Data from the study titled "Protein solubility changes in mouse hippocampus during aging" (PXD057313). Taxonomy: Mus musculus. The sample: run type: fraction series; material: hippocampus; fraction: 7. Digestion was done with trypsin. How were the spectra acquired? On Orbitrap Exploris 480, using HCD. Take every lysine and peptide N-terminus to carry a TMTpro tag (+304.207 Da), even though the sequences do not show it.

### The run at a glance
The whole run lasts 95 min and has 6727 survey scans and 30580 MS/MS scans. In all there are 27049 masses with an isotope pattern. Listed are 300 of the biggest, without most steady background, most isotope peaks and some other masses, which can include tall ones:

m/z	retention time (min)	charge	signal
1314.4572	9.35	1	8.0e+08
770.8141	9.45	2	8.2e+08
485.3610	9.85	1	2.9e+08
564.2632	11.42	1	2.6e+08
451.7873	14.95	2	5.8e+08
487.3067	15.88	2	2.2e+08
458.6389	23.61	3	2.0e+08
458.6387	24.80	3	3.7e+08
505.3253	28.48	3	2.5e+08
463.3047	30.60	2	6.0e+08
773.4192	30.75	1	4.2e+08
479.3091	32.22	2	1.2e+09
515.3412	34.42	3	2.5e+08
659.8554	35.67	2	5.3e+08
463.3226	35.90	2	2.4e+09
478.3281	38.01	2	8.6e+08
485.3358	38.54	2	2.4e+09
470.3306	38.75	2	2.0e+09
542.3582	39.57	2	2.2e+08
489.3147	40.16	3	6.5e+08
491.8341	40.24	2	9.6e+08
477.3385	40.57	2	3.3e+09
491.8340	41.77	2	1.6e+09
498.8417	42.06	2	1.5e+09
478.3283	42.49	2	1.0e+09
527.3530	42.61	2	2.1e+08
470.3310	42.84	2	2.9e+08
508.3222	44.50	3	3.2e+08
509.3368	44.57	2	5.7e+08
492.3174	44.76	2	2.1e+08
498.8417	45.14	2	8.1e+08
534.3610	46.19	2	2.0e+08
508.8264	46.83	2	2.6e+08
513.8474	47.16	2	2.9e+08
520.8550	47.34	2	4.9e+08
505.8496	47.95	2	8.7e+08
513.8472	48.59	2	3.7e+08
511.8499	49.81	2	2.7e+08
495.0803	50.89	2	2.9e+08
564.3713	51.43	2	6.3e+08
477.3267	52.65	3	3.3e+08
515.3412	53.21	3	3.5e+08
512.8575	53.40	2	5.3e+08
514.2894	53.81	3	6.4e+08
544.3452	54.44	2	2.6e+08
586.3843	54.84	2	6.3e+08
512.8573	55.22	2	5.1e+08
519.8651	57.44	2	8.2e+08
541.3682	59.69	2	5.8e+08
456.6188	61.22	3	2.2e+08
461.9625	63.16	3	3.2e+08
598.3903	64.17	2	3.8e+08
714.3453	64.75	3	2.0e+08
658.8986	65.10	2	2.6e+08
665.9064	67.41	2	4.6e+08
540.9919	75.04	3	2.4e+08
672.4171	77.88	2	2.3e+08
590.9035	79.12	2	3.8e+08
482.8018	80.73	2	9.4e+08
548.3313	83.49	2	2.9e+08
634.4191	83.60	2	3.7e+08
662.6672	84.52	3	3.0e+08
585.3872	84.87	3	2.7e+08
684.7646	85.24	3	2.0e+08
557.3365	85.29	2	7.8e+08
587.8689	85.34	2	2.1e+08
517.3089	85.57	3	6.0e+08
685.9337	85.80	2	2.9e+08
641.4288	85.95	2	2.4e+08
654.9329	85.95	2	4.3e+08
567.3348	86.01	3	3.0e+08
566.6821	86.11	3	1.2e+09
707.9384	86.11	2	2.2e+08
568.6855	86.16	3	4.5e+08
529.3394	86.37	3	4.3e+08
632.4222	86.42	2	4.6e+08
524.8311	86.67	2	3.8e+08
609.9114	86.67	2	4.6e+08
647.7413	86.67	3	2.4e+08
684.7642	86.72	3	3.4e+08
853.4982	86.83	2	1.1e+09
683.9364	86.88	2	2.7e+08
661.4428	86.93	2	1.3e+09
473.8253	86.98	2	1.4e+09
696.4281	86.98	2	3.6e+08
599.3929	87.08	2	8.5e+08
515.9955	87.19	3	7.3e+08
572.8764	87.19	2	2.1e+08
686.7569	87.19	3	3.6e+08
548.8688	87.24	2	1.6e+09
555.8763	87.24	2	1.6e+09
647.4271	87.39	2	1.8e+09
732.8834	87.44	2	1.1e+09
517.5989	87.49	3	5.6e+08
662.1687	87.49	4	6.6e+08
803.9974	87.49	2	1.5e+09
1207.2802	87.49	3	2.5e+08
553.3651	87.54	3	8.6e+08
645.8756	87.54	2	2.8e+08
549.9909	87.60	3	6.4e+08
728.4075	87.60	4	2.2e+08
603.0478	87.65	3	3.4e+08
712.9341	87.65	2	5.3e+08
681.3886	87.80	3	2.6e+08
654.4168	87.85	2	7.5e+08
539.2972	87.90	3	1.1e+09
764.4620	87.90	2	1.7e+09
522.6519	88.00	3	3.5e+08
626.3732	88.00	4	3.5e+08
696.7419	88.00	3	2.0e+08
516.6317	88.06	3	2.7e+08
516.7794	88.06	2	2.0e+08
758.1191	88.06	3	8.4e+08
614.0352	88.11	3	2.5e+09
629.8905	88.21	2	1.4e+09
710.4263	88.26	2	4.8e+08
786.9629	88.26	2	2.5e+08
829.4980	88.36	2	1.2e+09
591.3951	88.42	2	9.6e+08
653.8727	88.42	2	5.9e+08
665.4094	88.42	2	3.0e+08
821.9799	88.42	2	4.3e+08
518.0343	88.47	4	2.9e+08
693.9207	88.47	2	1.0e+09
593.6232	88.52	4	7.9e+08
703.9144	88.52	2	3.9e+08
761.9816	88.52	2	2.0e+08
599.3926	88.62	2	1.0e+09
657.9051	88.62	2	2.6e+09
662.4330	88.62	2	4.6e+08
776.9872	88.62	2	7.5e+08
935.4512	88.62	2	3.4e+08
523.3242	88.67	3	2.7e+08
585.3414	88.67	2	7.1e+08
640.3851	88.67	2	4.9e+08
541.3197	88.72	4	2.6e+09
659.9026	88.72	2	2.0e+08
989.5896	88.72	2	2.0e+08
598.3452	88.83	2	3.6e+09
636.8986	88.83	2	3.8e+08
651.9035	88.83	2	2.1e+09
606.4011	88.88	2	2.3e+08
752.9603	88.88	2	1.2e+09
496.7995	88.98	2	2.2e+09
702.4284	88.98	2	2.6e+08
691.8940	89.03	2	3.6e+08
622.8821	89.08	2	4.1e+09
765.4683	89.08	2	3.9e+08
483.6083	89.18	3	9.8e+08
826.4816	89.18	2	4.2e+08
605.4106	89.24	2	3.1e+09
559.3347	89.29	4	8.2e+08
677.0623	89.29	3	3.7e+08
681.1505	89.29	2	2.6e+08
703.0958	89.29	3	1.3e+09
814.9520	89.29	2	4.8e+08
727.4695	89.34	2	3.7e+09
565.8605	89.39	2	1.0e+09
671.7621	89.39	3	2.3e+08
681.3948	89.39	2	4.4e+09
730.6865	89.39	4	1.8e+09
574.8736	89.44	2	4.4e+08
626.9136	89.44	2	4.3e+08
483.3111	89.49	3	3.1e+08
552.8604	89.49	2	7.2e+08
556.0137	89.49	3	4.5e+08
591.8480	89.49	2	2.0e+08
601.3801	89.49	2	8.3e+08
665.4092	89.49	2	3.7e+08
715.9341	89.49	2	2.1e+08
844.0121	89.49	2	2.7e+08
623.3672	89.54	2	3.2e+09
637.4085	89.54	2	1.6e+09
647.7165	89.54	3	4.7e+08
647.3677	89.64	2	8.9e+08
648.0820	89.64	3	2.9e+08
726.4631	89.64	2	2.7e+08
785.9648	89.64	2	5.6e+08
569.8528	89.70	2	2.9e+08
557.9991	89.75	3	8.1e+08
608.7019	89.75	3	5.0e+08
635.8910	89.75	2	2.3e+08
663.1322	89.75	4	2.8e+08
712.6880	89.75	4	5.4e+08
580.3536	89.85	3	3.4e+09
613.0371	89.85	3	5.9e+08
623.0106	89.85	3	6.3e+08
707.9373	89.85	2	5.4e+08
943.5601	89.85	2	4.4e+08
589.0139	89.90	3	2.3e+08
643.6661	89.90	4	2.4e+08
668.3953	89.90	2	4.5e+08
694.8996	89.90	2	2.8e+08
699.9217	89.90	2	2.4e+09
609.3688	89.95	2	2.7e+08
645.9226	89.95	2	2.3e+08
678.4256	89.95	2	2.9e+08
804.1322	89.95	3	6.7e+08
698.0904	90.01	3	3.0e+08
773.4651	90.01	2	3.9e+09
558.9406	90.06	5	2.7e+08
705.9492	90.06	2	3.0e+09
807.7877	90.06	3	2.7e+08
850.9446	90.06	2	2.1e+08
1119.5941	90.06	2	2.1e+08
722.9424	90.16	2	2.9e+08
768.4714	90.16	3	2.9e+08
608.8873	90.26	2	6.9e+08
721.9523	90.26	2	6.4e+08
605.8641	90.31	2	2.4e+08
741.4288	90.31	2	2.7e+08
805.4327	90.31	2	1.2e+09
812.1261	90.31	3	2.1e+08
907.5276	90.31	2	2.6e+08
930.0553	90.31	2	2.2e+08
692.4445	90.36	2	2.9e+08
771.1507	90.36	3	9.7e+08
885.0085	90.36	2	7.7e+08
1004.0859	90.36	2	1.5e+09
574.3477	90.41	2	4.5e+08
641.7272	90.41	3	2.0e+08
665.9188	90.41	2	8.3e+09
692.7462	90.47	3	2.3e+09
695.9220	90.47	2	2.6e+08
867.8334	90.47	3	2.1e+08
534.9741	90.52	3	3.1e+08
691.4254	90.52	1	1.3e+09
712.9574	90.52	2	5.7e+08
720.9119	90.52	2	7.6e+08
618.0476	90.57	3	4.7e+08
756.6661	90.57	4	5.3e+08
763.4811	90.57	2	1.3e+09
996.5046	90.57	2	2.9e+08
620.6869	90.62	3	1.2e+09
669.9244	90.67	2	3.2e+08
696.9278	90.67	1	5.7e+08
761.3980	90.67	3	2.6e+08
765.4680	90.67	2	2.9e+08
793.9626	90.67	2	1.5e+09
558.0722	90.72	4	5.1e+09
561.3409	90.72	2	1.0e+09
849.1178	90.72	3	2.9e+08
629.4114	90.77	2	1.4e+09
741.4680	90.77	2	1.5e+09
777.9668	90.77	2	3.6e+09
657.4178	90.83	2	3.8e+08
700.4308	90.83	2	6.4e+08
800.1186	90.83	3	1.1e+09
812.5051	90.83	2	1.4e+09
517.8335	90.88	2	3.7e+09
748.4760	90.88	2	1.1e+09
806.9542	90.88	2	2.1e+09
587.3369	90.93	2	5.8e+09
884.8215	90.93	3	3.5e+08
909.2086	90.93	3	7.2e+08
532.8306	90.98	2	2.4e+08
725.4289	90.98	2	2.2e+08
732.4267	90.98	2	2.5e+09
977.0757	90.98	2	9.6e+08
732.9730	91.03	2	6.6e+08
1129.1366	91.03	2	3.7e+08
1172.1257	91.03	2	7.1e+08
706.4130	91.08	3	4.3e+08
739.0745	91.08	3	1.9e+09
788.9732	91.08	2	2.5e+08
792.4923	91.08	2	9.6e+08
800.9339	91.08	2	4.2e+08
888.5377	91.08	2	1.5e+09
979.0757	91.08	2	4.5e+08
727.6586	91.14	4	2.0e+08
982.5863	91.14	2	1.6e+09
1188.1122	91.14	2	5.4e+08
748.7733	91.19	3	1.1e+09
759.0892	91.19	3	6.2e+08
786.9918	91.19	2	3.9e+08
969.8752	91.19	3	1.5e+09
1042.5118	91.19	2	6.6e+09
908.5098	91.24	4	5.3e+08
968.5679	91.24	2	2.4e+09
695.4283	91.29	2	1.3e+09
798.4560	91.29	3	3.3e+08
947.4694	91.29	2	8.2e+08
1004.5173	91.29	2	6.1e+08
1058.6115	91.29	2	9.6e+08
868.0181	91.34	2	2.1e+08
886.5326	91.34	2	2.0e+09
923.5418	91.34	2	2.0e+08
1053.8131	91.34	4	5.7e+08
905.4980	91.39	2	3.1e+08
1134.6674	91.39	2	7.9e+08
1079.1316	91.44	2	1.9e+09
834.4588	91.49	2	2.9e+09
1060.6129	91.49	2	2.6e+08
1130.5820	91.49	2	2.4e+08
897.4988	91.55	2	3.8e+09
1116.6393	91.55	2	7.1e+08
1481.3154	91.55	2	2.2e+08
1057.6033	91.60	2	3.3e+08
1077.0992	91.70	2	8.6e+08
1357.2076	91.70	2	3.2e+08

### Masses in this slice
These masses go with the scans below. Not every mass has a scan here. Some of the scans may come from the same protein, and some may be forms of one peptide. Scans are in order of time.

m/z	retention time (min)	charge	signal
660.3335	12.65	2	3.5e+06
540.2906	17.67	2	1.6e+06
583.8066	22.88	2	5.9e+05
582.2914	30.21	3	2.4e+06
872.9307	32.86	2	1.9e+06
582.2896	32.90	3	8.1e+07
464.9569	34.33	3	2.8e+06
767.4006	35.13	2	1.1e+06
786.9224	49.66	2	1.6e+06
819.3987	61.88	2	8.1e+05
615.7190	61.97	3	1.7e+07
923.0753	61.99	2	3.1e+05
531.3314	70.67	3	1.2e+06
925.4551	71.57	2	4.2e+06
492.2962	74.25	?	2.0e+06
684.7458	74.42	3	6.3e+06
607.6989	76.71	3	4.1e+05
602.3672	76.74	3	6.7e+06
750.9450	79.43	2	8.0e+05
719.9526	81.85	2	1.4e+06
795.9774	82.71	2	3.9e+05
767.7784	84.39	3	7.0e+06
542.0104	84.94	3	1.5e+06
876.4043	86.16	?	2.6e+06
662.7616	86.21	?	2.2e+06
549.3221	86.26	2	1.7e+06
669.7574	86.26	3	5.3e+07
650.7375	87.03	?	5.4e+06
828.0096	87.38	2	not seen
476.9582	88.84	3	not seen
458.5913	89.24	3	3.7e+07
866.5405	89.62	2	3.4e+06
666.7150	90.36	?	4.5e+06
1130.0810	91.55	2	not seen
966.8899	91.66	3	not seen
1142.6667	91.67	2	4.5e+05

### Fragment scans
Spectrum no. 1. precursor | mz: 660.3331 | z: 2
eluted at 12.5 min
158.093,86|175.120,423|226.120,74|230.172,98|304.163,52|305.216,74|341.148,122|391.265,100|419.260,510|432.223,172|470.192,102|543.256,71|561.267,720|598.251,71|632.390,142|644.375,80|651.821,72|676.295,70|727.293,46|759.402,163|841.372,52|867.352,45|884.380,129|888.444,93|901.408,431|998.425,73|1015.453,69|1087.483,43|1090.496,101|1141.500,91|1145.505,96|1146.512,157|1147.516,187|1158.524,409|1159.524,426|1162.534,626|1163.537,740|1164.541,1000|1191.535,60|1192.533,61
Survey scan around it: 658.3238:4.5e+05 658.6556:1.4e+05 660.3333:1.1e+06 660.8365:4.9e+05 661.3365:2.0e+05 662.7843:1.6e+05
Interpreted peaks: 175.120 = y1, 304.163 = y2, 432.223 = y3, 561.267 = y4, 676.295 = y5, 901.408 = y7, 419.260 = b1, 644.375 = b3, 759.402 = b4, 888.444 = b5, 158.093 = y1-NH3, 543.256 = y4-H2O, 884.380 = y7-NH3, 391.265 = a1, 651.821 = precursor-NH3^2+, 341.148 = internal PQD, 470.192 = internal PQDE, 598.251 = internal PQDEQ, 727.293 = internal PQDEQE, 305.216 = whole tag
Candidate: NPQDEQER
Confidence in the match: 99%
Alternatives: none

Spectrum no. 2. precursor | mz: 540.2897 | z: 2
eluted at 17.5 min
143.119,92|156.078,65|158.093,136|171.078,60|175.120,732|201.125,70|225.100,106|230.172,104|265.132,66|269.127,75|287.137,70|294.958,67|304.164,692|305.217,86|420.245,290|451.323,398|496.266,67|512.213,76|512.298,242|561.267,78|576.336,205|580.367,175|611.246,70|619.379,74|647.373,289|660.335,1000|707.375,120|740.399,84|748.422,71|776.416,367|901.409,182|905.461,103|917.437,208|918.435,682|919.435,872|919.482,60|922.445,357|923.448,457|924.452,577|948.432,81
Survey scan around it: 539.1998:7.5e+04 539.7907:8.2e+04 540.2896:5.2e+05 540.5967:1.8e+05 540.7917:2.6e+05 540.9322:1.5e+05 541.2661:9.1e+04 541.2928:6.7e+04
Interpreted peaks: 175.120 = y1, 304.164 = y2, 561.267 = y5, 660.335 = y6, 420.245 = b1, 576.336 = b3, 647.373 = b4, 776.416 = b5, 905.461 = b6, 158.093 = y1-NH3, 287.137 = y2-NH3, 619.379 = a4, 748.422 = a5, 305.217 = whole tag
Candidate: DVGAEER
Confidence in the match: 99%
Alternatives: none

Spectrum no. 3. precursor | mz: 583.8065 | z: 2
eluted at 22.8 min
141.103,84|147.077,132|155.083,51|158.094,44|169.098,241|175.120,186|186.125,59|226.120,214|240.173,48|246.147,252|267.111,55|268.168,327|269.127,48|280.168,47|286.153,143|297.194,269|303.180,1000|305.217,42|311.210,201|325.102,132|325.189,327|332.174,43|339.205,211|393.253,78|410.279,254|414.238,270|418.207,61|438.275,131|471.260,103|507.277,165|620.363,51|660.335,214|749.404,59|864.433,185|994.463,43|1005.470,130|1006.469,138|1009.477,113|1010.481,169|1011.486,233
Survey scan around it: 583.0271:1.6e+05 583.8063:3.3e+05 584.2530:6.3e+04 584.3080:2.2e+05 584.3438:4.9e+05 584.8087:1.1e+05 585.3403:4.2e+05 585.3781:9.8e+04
Interpreted peaks: 175.120 = y1, 303.180 = y2, 418.207 = y3, 660.335 = y5, 507.277 = b2, 620.363 = b3, 749.404 = b4, 864.433 = b5, 158.094 = y1-NH3, 286.153 = y2-NH3, 305.217 = whole tag
Candidate: SDLEDQR
Confidence in the match: 98%
Alternatives: none

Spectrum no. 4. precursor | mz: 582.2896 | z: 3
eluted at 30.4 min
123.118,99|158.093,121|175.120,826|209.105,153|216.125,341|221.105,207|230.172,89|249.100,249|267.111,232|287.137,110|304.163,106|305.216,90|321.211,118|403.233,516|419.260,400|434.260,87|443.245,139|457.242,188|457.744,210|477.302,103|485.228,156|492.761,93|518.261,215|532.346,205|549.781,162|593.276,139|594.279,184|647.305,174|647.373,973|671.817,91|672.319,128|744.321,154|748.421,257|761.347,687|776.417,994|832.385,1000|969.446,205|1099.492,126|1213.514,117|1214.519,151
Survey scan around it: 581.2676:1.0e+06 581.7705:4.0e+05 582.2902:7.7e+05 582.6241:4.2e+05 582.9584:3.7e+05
Interpreted peaks: 175.120 = y1, 304.163 = y2, 403.233 = y3, 518.261 = y4, 647.305 = y5, 761.347 = y6, 832.385 = y7, 969.446 = y8, 485.228 = y8^2+, 1213.514 = y10, 419.260 = b1, 532.346 = b2, 647.373 = b3, 776.417 = b4, 457.242 = b5^2+, 492.761 = b6^2+, 549.781 = b7^2+, 671.817 = b9^2+, 158.093 = y1-NH3, 287.137 = y2-NH3, 744.321 = y6-NH3, 748.421 = a4, 209.105 = internal HA, 249.100 = internal EH-H2O, 267.111 = internal EH, 305.216 = whole tag, 457.744 = b5^2+ iso1, 672.319 = b9^2+ iso1, 1214.519 = y10 iso1
Candidate: NIDEHANEDVER
Confidence in the match: 99%
Alternatives: none

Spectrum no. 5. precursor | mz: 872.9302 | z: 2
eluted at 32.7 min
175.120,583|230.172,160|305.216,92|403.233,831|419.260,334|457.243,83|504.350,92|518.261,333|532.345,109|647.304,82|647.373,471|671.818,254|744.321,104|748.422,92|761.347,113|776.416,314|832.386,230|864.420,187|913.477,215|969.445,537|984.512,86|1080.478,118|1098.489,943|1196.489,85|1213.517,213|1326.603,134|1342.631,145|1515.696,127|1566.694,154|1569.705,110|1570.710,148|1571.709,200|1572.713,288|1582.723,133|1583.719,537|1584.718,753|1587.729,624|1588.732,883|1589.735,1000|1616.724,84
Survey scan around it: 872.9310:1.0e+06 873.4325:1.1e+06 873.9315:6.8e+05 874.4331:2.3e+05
The same neutral mass as scan 4, in a different charge state, but 2 min later. Recurring here: scan 4's y1, y3, y4, y5, y6, y7, y8 and y10.
Interpreted peaks: 175.120 = y1, 403.233 = y3, 518.261 = y4, 647.304 = y5, 761.347 = y6, 832.386 = y7, 969.445 = y8, 1098.489 = y9, 1213.517 = y10, 1326.603 = y11, 419.260 = b1, 532.345 = b2, 647.373 = b3, 776.416 = b4, 913.477 = b5, 984.512 = b6, 1342.631 = b9, 671.818 = b9^2+, 744.321 = y6-NH3, 1080.478 = y9-H2O, 1196.489 = y10-NH3, 504.350 = a2, 748.422 = a4, 864.420 = precursor-NH3^2+, 305.216 = whole tag
Candidate: NIDEHANEDVER
Confidence in the match: 99%
Alternatives: none

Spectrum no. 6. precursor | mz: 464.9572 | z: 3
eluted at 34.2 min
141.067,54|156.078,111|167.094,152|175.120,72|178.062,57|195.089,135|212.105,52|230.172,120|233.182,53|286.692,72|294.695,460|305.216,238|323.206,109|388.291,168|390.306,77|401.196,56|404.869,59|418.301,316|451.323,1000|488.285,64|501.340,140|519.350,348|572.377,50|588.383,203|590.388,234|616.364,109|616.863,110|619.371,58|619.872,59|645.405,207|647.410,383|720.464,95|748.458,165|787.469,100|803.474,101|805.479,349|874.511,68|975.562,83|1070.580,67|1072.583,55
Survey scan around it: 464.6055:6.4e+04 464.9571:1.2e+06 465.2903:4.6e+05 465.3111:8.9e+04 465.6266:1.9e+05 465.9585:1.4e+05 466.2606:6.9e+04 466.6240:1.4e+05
Interpreted peaks: 451.323 = y1, 588.383 = y2, 294.695 = y2^2+, 645.405 = y3, 323.206 = y3^2+, 803.474 = y5, 874.511 = y6, 975.562 = y7, 488.285 = y7^2+, 418.301 = b1, 519.350 = b2, 590.388 = b3, 647.410 = b4, 748.458 = b5, 805.479 = b6, 501.340 = b2-H2O, 572.377 = b3-H2O, 787.469 = b6-H2O, 390.306 = a1, 720.464 = a5, 167.094 = internal GH-CO, 195.089 = internal GH, 305.216 = whole tag
Candidate: LTAGTGHK
Confidence in the match: 99%
Alternatives: none

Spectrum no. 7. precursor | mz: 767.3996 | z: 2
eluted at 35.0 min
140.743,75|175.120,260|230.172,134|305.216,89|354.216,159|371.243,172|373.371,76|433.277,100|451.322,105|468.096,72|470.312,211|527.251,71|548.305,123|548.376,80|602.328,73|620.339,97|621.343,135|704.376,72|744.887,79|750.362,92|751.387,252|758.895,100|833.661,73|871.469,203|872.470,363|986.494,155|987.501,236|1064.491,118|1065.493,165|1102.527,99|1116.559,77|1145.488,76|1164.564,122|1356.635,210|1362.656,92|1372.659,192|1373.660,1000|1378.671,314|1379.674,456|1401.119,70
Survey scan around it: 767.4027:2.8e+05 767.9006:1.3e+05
Interpreted peaks: 175.120 = y1, 371.243 = y3, 470.312 = y4, 871.469 = y8, 986.494 = y9, 433.277 = b1, 548.305 = b2, 750.362 = b4, 1064.491 = b7, 354.216 = y3-NH3, 305.216 = whole tag
Candidate: QDDSGQEVPVR
Confidence in the match: 99%
Alternatives: none

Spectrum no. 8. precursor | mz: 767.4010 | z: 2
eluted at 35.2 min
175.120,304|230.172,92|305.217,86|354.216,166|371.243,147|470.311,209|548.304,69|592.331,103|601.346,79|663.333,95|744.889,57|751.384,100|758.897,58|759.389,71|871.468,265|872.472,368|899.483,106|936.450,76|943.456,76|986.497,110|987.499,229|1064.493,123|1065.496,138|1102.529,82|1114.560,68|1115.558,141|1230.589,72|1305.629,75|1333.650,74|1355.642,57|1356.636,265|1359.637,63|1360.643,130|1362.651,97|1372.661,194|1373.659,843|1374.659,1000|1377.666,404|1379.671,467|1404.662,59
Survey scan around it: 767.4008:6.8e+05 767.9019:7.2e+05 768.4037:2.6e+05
The same precursor as scan 7 and at about the same time. Shared peaks include scan 7's b2, b7, y1, y3, y4, y8 and y9.
Interpreted peaks: 175.120 = y1, 371.243 = y3, 470.311 = y4, 871.468 = y8, 986.497 = y9, 548.304 = b2, 663.333 = b3, 1064.493 = b7, 354.216 = y3-NH3, 305.217 = whole tag, 1065.496 = b7 iso1
Candidate: QDDSGQEVPVR
Confidence in the match: 99%
Alternatives: none

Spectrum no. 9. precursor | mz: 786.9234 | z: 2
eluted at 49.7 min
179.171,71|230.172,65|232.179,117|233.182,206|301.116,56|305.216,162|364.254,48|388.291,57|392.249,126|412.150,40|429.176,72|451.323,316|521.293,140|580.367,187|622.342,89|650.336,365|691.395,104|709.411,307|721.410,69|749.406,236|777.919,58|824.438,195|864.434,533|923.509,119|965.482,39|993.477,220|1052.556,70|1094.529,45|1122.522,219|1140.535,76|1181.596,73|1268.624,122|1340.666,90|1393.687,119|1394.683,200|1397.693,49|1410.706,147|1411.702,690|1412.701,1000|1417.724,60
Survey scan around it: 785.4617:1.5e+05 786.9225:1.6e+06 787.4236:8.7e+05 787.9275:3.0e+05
Interpreted peaks: 451.323 = y1, 580.367 = y2, 709.411 = y3, 824.438 = y4, 923.509 = y5, 1052.556 = y6, 1181.596 = y7, 392.249 = b1, 521.293 = b2, 650.336 = b3, 749.406 = b4, 864.434 = b5, 993.477 = b6, 1122.522 = b7, 691.395 = y3-H2O, 364.254 = a1, 622.342 = a3, 721.410 = a4, 965.482 = a6, 1094.529 = a7, 777.919 = precursor-H2O^2+, 305.216 = whole tag
Candidate: SEEVDEEK
Confidence in the match: 99%
Alternatives: none

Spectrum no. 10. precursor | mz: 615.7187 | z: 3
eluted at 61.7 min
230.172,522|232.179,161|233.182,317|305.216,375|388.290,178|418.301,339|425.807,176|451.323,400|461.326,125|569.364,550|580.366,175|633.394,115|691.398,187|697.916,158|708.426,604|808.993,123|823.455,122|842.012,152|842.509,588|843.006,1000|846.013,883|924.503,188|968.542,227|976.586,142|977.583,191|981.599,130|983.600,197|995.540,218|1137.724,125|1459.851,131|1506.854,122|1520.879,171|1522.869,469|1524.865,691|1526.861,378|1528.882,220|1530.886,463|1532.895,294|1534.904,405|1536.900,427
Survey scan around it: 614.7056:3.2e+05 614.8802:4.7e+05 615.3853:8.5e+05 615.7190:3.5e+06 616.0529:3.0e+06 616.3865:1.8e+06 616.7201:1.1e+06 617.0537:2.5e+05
Interpreted peaks: 451.323 = y1, 580.366 = y2, 708.426 = y3, 823.455 = y4, 924.503 = y5, 995.540 = y6, 418.301 = b1, 425.807 = b2^2+, 461.326 = b3^2+, 1137.724 = b5, 569.364 = b5^2+, 633.394 = b6^2+, 697.916 = b7^2+, 691.398 = y3-NH3, 305.216 = whole tag
Candidate: LKATDQEK
Confidence in the match: 99%
Alternatives: none

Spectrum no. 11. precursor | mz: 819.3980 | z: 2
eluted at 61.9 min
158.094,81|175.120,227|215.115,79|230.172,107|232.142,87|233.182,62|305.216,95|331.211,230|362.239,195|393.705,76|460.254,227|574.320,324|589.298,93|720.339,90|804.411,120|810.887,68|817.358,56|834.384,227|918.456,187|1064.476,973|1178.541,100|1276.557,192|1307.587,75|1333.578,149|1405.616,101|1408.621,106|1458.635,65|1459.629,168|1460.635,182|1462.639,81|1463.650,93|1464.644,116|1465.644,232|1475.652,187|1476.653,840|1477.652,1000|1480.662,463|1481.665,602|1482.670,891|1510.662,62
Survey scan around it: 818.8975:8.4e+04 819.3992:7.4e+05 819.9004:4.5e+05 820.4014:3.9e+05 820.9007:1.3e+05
Interpreted peaks: 175.120 = y1, 232.142 = y2, 331.211 = y3, 460.254 = y4, 589.298 = y5, 720.339 = y6, 834.384 = y7, 1064.476 = y9, 1276.557 = y11, 362.239 = b1, 574.320 = b3, 804.411 = b5, 918.456 = b6, 1178.541 = b8, 1307.587 = b9, 158.094 = y1-NH3, 215.115 = y2-NH3, 817.358 = y7-NH3, 810.887 = precursor-NH3^2+, 305.216 = whole tag
Candidate: GPDTENMEEVGR
Confidence in the match: 99%
Alternatives: none

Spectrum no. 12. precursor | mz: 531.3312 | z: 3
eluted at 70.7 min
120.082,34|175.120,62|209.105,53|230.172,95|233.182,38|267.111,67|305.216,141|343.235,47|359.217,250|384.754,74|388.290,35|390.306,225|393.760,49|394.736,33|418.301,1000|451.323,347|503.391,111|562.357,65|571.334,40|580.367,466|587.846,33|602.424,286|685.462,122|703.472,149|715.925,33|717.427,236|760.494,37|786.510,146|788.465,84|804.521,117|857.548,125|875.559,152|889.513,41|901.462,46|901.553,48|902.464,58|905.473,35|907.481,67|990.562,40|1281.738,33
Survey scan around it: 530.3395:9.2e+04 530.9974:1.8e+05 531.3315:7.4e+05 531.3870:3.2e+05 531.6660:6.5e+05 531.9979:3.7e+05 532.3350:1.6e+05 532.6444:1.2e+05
Interpreted peaks: 451.323 = y1, 580.367 = y2, 717.427 = y3, 359.217 = y3^2+, 788.465 = y4, 394.736 = y4^2+, 889.513 = y5, 990.562 = y6, 587.846 = y8^2+, 418.301 = b1, 602.424 = b3, 703.472 = b4, 804.521 = b5, 875.559 = b6, 571.334 = b8^2+, 562.357 = y2-H2O, 685.462 = b4-H2O, 786.510 = b5-H2O, 857.548 = b6-H2O, 390.306 = a1, 503.391 = a2, 209.105 = internal AH, 267.111 = internal HE, 305.216 = whole tag
Candidate: LIATTAHEK
Confidence in the match: 99%
Alternatives: none

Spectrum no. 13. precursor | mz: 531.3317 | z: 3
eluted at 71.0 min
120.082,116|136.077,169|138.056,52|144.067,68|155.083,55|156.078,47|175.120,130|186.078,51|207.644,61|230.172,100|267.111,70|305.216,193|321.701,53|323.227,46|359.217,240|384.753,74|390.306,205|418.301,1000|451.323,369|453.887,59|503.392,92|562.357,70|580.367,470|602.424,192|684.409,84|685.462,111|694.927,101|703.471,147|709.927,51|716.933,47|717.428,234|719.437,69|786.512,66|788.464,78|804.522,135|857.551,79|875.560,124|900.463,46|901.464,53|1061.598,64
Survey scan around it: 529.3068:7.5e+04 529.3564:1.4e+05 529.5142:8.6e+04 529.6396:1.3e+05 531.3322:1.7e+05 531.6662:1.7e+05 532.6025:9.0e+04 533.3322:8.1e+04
Same precursor as scan 12 and at about the same time. The peaks in common include that scan's b4, b5, b6, y1, y2, y3, y3^2+ and y4.
Interpreted peaks: 451.323 = y1, 580.367 = y2, 717.428 = y3, 359.217 = y3^2+, 788.464 = y4, 1061.598 = y7, 418.301 = b1, 602.424 = b3, 703.471 = b4, 804.522 = b5, 875.560 = b6, 562.357 = y2-H2O, 685.462 = b4-H2O, 786.512 = b5-H2O, 857.551 = b6-H2O, 390.306 = a1, 503.392 = a2, 267.111 = internal HE, 305.216 = whole tag
Candidate: LIATTAHEK
Confidence in the match: 99%
Alternatives: none

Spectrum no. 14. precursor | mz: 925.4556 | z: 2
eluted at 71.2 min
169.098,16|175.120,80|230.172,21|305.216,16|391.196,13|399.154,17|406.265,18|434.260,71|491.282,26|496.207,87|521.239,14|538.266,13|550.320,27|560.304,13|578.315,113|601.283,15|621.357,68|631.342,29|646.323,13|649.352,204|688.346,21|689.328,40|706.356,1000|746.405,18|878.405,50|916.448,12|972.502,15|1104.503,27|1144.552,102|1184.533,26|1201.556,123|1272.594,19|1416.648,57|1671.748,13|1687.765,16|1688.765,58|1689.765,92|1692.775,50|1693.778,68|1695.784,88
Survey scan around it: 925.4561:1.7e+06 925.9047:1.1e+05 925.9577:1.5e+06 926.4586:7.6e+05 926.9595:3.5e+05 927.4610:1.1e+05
Interpreted peaks: 175.120 = y1, 391.196 = y3, 538.266 = y4, 706.356 = y6, 878.405 = y8, 1104.503 = y10, 1201.556 = y11, 601.283 = y11^2+, 1272.594 = y12, 1416.648 = y14, 434.260 = b1, 491.282 = b2, 578.315 = b3, 649.352 = b4, 746.405 = b5, 972.502 = b7, 1144.552 = b9, 521.239 = y4-NH3, 688.346 = y6-H2O, 689.328 = y6-NH3, 1184.533 = y11-NH3, 560.304 = b3-H2O, 631.342 = b4-H2O, 406.265 = a1, 550.320 = a3, 621.357 = a4, 916.448 = precursor-H2O^2+, 169.098 = internal AP, 399.154 = internal PEGD, 496.207 = internal PPEGD, 305.216 = whole tag
Candidate: EGSAPPEGDPAFSER
Confidence in the match: 99%
Alternatives: none

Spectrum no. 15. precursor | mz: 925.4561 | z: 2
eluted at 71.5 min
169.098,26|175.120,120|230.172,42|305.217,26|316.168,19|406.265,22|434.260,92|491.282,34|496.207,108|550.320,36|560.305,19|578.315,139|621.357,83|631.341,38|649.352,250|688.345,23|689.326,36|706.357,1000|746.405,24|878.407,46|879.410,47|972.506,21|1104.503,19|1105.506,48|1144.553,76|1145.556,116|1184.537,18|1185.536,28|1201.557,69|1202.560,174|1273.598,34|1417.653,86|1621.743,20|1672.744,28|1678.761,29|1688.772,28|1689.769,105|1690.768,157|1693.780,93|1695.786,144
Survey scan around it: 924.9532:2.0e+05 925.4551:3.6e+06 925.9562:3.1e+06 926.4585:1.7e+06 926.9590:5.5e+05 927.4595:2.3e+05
The same precursor as scan 14 and at about the same time. Recurring here: scan 14's b5, b7, b9, y1, y6, y8, y10 and y11.
Interpreted peaks: 175.120 = y1, 706.357 = y6, 878.407 = y8, 1104.503 = y10, 1201.557 = y11, 434.260 = b1, 491.282 = b2, 578.315 = b3, 649.352 = b4, 746.405 = b5, 972.506 = b7, 1144.553 = b9, 688.345 = y6-H2O, 689.326 = y6-NH3, 1184.537 = y11-NH3, 560.305 = b3-H2O, 631.341 = b4-H2O, 406.265 = a1, 550.320 = a3, 621.357 = a4, 169.098 = internal AP, 316.168 = internal PAF, 496.207 = internal PPEGD, 305.217 = whole tag, 879.410 = y8 iso1
Candidate: EGSAPPEGDPAFSER
Confidence in the match: 99%
Alternatives: none

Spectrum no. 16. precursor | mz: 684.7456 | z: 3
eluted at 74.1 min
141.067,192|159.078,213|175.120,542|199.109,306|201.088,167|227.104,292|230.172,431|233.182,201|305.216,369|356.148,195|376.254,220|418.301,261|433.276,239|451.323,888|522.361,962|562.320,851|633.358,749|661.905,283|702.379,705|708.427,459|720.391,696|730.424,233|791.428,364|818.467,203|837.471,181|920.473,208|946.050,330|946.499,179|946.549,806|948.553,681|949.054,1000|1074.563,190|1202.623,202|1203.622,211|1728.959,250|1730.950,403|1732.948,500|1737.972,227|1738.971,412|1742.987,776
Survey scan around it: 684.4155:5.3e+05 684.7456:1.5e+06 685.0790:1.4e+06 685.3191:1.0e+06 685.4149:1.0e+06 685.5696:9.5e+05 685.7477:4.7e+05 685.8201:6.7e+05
Interpreted peaks: 175.120 = y1, 730.424 = y6, 946.499 = y8, 1074.563 = y9, 1202.623 = y10, 418.301 = b1, 661.905 = b6^2+, 305.216 = whole tag, 1203.622 = y10 iso1
Candidate: LKQQSELQSQVR
Confidence in the match: 90%
Alternatives: none

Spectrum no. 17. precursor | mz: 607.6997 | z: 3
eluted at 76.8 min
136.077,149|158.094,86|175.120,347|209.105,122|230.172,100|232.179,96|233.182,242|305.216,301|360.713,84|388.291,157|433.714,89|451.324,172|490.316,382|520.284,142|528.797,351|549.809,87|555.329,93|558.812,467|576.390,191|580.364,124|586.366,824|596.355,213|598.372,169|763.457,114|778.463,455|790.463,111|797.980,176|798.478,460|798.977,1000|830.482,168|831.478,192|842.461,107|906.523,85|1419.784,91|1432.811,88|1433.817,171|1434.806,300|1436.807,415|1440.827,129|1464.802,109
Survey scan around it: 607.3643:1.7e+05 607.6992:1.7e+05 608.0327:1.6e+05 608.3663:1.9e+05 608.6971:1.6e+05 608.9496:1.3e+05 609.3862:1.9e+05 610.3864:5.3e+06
Interpreted peaks: 175.120 = y1, 598.372 = y5, 842.461 = y7, 490.316 = b3^2+, 158.094 = y1-NH3, 778.463 = y7-CH4SO, 305.216 = whole tag
Candidate: NKQPM(+15.99)PVNIR
Confidence in the match: 90%
Alternatives: none

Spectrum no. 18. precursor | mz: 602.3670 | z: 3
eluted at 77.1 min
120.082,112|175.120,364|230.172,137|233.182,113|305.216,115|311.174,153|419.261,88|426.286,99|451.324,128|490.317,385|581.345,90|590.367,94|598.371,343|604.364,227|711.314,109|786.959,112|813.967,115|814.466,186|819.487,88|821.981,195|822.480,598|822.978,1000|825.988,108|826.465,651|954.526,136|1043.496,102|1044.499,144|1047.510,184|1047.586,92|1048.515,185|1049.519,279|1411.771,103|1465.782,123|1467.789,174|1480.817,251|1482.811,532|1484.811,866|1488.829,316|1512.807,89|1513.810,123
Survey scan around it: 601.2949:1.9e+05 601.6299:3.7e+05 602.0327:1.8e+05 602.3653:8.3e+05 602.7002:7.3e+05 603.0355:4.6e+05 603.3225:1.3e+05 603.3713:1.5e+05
Compared with scan 17, this peptide measures about 16.00 Da lighter. The peaks in common include scan 17's b3^2+, y1 and y5. Moved by the same mass: scan 17's y7 to 826.465.
Interpreted peaks: 175.120 = y1, 598.371 = y5, 826.465 = y7, 954.526 = y8, 419.261 = b1, 426.286 = b2^2+, 490.317 = b3^2+, 604.364 = b5^2+, 581.345 = y5-NH3, 311.174 = internal PVN, 305.216 = whole tag
Candidate: NKQPMPVNIR
Confidence in the match: 99%
Alternatives: none

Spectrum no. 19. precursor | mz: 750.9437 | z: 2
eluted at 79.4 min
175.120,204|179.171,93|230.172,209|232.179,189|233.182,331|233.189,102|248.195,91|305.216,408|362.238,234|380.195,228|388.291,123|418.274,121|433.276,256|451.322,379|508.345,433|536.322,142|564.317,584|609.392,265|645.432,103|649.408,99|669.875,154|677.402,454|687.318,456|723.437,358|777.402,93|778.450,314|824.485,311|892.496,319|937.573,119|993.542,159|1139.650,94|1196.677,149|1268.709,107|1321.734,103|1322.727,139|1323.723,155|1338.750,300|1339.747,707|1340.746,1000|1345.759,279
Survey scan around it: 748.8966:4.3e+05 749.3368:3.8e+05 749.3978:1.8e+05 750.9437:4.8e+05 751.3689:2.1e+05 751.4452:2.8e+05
Interpreted peaks: 451.322 = y1, 508.345 = y2, 609.392 = y3, 723.437 = y4, 824.485 = y5, 937.573 = y6, 1139.650 = y8, 362.238 = b1, 433.276 = b2, 564.317 = b3, 677.402 = b4, 778.450 = b5, 892.496 = b6, 993.542 = b7, 536.322 = a3, 649.408 = a4, 305.216 = whole tag
Candidate: GAMLTNTGK
Confidence in the match: 99%
Alternatives: none

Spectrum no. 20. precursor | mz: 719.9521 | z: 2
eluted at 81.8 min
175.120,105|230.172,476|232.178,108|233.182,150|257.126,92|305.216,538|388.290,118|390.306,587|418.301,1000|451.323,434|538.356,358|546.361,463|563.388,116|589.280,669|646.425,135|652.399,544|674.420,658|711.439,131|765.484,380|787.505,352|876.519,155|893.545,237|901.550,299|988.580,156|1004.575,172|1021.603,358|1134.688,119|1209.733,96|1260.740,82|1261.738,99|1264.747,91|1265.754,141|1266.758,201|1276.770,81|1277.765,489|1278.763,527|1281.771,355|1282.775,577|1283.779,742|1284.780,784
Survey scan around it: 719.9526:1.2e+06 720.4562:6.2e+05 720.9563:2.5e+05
Interpreted peaks: 451.323 = y1, 538.356 = y2, 652.399 = y3, 765.484 = y4, 893.545 = y5, 1021.603 = y6, 418.301 = b1, 546.361 = b2, 674.420 = b3, 787.505 = b4, 901.550 = b5, 988.580 = b6, 876.519 = y5-NH3, 1004.575 = y6-NH3, 390.306 = a1, 646.425 = a3, 711.439 = precursor-NH3^2+, 257.126 = internal QQ, 305.216 = whole tag
Candidate: IQQLNSK
Confidence in the match: 99%
Alternatives: none

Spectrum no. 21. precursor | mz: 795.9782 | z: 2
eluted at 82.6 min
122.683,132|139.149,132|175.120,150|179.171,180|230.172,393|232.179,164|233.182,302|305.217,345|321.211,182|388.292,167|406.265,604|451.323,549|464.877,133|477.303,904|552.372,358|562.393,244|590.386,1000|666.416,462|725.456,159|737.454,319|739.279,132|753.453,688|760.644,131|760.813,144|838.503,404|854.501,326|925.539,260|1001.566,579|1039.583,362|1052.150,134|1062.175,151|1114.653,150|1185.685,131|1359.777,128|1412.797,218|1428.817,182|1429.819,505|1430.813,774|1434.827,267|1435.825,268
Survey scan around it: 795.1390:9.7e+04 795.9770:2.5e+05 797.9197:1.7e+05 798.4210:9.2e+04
Interpreted peaks: 451.323 = y1, 552.372 = y2, 666.416 = y3, 737.454 = y4, 838.503 = y5, 1001.566 = y6, 1114.653 = y7, 1185.685 = y8, 406.265 = b1, 477.303 = b2, 590.386 = b3, 753.453 = b4, 854.501 = b5, 925.539 = b6, 1039.583 = b7, 562.393 = a3, 725.456 = a4, 305.217 = whole tag
Candidate: TALYTANTK
Confidence in the match: 99%
Alternatives: none

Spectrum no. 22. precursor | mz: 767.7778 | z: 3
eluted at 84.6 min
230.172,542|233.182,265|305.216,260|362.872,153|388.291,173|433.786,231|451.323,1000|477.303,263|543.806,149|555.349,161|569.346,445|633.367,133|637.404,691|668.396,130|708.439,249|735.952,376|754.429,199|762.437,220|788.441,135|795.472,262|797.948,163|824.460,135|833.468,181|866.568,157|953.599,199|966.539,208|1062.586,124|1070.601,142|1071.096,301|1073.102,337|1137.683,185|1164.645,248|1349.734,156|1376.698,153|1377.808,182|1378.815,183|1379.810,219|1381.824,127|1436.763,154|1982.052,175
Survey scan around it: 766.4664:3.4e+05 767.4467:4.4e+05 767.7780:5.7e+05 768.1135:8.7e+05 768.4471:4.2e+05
Interpreted peaks: 451.323 = y1, 637.404 = y2, 708.439 = y3, 795.472 = y4, 966.539 = y6, 1164.645 = y8, 866.568 = b2, 433.786 = b2^2+, 953.599 = b3, 477.303 = b3^2+, 1137.683 = b5, 569.346 = b5^2+, 668.396 = b7^2+, 788.441 = b10-H2O^2+, 305.216 = whole tag
Candidate: KESPSPTGNSAWK
Confidence in the match: 99%
Alternatives: none

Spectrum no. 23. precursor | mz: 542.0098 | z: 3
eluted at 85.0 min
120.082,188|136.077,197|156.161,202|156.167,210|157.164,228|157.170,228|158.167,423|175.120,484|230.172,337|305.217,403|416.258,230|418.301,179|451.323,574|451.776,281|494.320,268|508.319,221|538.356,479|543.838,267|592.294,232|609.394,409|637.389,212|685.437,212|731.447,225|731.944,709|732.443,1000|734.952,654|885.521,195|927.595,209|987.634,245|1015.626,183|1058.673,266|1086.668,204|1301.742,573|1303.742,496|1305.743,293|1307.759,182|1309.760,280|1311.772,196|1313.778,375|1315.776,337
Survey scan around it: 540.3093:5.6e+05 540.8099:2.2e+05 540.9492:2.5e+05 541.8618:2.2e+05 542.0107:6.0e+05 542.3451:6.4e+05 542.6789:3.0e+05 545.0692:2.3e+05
Interpreted peaks: 451.323 = y1, 538.356 = y2, 609.394 = y3, 416.258 = b4^2+, 451.776 = b5^2+, 1015.626 = b6, 508.319 = b6^2+, 1086.668 = b7, 543.838 = b7^2+, 685.437 = b3-NH3, 885.521 = b5-NH3, 987.634 = a6, 1058.673 = a7, 305.217 = whole tag
Candidate: RLQEALASK
Confidence in the match: 99%
Alternatives: none

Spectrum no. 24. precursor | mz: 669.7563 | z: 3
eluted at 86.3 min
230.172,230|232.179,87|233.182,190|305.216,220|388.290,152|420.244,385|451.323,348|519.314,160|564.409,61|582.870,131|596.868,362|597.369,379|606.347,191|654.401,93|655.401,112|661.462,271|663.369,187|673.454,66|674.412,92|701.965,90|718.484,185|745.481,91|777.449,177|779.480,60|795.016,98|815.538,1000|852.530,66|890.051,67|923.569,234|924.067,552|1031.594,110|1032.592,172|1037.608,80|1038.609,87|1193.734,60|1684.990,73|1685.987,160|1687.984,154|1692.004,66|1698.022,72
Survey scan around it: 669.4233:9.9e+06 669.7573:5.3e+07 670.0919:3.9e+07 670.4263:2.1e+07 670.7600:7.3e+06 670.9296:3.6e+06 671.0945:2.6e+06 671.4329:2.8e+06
Interpreted peaks: 451.323 = y1, 564.409 = y2, 661.462 = y3, 718.484 = y4, 815.538 = y5, 420.244 = b1, 519.314 = b2, 606.347 = b3, 663.369 = b4, 596.868 = b6^2+, 305.216 = whole tag, 597.369 = b6^2+ iso1
Candidate: DVSGPKPGPLK
Confidence in the match: 99%
Alternatives: none

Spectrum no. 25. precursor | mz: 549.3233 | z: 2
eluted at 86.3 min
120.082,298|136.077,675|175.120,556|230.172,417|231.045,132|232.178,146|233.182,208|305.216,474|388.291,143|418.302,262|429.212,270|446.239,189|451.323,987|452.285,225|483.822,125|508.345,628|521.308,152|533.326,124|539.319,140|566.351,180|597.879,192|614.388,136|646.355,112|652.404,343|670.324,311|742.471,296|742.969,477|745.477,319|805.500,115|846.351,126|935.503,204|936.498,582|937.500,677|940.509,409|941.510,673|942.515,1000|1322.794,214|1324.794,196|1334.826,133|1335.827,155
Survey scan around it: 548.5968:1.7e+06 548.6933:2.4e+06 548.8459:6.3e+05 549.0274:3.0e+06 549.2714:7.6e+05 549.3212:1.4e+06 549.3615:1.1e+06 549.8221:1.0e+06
Interpreted peaks: 175.120 = y1, 446.239 = y4, 646.355 = y6, 452.285 = b1, 539.319 = b2, 652.404 = b3, 429.212 = y4-NH3, 521.308 = b2-H2O, 120.082 = immonium F, 305.216 = whole tag
Candidate: FSLPSSR
Confidence in the match: 95%
Alternatives: none

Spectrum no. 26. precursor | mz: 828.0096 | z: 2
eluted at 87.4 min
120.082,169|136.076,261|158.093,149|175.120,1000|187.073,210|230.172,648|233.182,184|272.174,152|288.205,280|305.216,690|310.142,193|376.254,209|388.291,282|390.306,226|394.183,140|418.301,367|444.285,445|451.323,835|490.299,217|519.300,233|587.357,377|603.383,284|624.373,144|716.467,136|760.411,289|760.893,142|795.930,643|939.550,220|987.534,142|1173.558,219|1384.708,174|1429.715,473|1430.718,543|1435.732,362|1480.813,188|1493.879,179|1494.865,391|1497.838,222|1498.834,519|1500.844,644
Interpreted peaks: 451.323 = y1, 939.550 = y6, 376.254 = b1, 490.299 = b2, 603.383 = b3, 716.467 = b4, 305.216 = whole tag
Candidate: ANIITSTQAK
Confidence in the match: 90%
Alternatives: none

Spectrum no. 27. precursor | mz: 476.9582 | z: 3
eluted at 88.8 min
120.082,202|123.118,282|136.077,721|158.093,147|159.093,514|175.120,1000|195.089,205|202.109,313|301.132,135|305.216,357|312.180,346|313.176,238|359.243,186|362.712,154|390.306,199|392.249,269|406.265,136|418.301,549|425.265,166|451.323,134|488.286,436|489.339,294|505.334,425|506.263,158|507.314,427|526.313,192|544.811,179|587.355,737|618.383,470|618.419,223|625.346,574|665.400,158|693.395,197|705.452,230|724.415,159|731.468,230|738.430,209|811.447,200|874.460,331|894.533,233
Interpreted peaks: 175.120 = y1, 587.355 = y5, 724.415 = y6, 362.712 = y6^2+, 811.447 = y7, 392.249 = b1, 505.334 = b2, 618.419 = b3, 705.452 = b4, 158.093 = y1-NH3, 305.216 = whole tag
Candidate: SLLSHGLLER
Confidence in the match: 99%
Alternatives: none

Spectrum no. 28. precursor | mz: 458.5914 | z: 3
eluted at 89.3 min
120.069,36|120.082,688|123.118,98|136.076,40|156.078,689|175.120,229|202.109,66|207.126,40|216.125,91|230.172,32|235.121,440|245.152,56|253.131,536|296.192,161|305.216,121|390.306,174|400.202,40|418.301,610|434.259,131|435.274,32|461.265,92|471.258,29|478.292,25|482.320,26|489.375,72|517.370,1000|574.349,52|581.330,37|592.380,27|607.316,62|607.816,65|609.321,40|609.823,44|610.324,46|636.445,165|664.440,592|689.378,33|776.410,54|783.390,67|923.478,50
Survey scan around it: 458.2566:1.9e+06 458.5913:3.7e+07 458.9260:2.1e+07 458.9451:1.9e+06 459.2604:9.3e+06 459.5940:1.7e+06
Interpreted peaks: 175.120 = y1, 478.292 = y3, 296.192 = y4^2+, 434.259 = b1, 581.330 = b2, 783.390 = b4, 461.265 = y3-NH3, 574.349 = y4-NH3, 689.378 = y5-NH3, 776.410 = y6-NH3, 923.478 = y7-NH3, 120.082 = immonium F, 305.216 = whole tag
Candidate: EFSDIFRR
Confidence in the match: 99%
Alternatives: none

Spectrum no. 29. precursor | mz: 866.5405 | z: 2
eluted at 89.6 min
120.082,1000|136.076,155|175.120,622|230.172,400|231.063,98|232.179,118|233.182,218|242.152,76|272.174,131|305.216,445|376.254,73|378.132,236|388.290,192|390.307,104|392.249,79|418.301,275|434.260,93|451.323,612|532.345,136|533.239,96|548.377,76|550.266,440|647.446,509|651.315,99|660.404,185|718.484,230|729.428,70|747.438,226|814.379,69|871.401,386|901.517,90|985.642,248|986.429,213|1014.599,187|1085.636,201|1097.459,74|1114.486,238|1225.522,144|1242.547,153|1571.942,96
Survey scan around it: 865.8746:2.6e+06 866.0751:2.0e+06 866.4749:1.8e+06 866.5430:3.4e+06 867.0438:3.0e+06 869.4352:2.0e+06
Interpreted peaks: 451.323 = y1, 647.446 = y3, 718.484 = y4, 985.642 = y7, 418.301 = b1, 532.345 = b2, 660.404 = b3, 747.438 = b4, 901.517 = b6, 1014.599 = b7, 1085.636 = b8, 729.428 = b4-H2O, 390.307 = a1, 242.152 = internal GLA, 305.216 = whole tag
Candidate: LNQSPGLAPVK
Confidence in the match: 99%
Alternatives: none

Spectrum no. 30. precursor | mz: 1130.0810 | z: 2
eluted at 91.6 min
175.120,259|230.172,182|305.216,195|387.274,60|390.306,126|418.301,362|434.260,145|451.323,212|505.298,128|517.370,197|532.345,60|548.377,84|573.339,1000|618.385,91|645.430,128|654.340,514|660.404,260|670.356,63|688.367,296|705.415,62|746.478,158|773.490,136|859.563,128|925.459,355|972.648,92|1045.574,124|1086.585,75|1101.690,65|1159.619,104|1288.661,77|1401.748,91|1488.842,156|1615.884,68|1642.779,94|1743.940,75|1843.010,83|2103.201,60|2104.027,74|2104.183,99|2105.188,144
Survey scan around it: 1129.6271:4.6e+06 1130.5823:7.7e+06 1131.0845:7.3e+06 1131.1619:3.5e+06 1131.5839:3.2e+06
Interpreted peaks: 175.120 = y1, 654.340 = y5, 925.459 = y8, 434.260 = b1, 505.298 = b2, 618.385 = b3, 705.415 = b4, 305.216 = whole tag
Candidate: EALSSWLQDGVDGFQFR
Confidence in the match: 90%
Alternatives: none

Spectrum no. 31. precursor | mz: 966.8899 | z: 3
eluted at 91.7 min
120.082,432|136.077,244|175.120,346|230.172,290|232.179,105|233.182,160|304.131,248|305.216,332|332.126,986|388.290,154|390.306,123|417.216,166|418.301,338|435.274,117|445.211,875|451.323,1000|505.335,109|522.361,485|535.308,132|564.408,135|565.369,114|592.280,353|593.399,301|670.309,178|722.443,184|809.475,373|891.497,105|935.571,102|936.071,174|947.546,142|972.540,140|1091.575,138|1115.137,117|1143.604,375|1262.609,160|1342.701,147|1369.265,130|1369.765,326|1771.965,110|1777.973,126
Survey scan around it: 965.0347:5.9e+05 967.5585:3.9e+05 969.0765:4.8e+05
Interpreted peaks: 175.120 = y1, 891.497 = y8, 1091.575 = y10, 418.301 = b1, 505.335 = b2, 947.546 = b6, 390.306 = a1, 305.216 = whole tag
Candidate: LSLEAEVSELKAELSSLQTSR
Confidence in the match: 90%
Alternatives: none

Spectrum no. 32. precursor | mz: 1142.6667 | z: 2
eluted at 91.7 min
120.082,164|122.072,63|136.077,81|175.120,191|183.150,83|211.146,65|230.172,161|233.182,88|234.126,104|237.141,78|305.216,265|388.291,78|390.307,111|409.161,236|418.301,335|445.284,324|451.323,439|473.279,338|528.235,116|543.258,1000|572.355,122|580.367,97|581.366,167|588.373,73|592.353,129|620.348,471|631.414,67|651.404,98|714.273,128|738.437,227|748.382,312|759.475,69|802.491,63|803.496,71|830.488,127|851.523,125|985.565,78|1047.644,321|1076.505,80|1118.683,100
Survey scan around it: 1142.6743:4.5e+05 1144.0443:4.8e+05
Interpreted peaks: 451.323 = y1, 580.367 = y2, 631.414 = b3, 759.475 = b4, 136.077 = immonium Y, 305.216 = whole tag
Candidate: NVIQLVDVLYNEEK
Confidence in the match: 90%
Alternatives: none

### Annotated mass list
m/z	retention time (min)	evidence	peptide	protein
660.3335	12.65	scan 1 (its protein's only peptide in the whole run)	NPQDEQER	Ank2 (rests on one peptide)
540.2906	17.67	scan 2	DVGAEER	Ndufv3
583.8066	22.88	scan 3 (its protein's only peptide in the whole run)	SDLEDQR	Rab27a (rests on one peptide)
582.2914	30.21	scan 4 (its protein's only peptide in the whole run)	NIDEHANEDVER	Rab10 (rests on one peptide)
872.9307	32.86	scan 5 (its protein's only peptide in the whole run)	NIDEHANEDVER	Rab10 (rests on one peptide)
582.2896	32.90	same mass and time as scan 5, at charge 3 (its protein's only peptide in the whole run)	NIDEHANEDVER	Rab10 (rests on one peptide)
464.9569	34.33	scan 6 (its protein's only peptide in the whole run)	LTAGTGHK	Nup160 (rests on one peptide)
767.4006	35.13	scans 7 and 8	QDDSGQEVPVR	Lmtk2
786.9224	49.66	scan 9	SEEVDEEK	Baz1b
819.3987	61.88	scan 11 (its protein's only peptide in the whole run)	GPDTENMEEVGR	Megf8 (rests on one peptide)
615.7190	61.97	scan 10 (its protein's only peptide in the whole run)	LKATDQEK	Kif5b (rests on one peptide)
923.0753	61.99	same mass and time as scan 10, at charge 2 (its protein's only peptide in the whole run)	LKATDQEK	Kif5b (rests on one peptide)
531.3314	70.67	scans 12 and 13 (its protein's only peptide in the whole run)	LIATTAHEK	Syk (rests on one peptide)
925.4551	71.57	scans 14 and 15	EGSAPPEGDPAFSER	Cracdl
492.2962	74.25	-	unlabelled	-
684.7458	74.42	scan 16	LKQQSELQSQVR	Lasp1
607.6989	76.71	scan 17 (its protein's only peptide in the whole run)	NKQPM(+15.99)PVNIR	Chtop (rests on one peptide)
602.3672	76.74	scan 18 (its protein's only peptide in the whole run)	NKQPMPVNIR	Chtop (rests on one peptide)
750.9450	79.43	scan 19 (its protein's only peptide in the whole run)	GAMLTNTGK	Rbbp6 (rests on one peptide)
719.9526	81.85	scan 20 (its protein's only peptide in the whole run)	IQQLNSK	Golgb1 (rests on one peptide)
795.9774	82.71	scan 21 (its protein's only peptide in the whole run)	TALYTANTK	Zcchc14 (rests on one peptide)
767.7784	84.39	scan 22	KESPSPTGNSAWK	Cracdl
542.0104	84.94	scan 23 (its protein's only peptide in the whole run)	RLQEALASK	Golga3 (rests on one peptide)
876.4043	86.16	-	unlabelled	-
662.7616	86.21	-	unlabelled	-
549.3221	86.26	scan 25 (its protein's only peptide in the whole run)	FSLPSSR	Plxnc1 (rests on one peptide)
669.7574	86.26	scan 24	DVSGPKPGPLK	Ckap5
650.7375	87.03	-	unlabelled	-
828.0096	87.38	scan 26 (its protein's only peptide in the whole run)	ANIITSTQAK	Gpr155 (rests on one peptide)
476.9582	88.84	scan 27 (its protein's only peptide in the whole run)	SLLSHGLLER	Hnrnpll (rests on one peptide)
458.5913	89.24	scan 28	EFSDIFRR	Nsf
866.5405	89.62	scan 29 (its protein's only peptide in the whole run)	LNQSPGLAPVK	Adnp (rests on one peptide)
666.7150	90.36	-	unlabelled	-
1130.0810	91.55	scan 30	EALSSWLQDGVDGFQFR	Slc3a2
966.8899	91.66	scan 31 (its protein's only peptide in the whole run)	LSLEAEVSELKAELSSLQTSR	Myh14 (rests on one peptide)
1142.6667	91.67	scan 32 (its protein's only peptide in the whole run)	NVIQLVDVLYNEEK	Stk11 (rests on one peptide)

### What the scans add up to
- Scans 14, 15 and 22: 2 peptides of Capping protein inhibiting regulator of actin like (Cracdl, E9Q3M9). These scans cover residues 43-55 and 420-434 of its 1175 residues.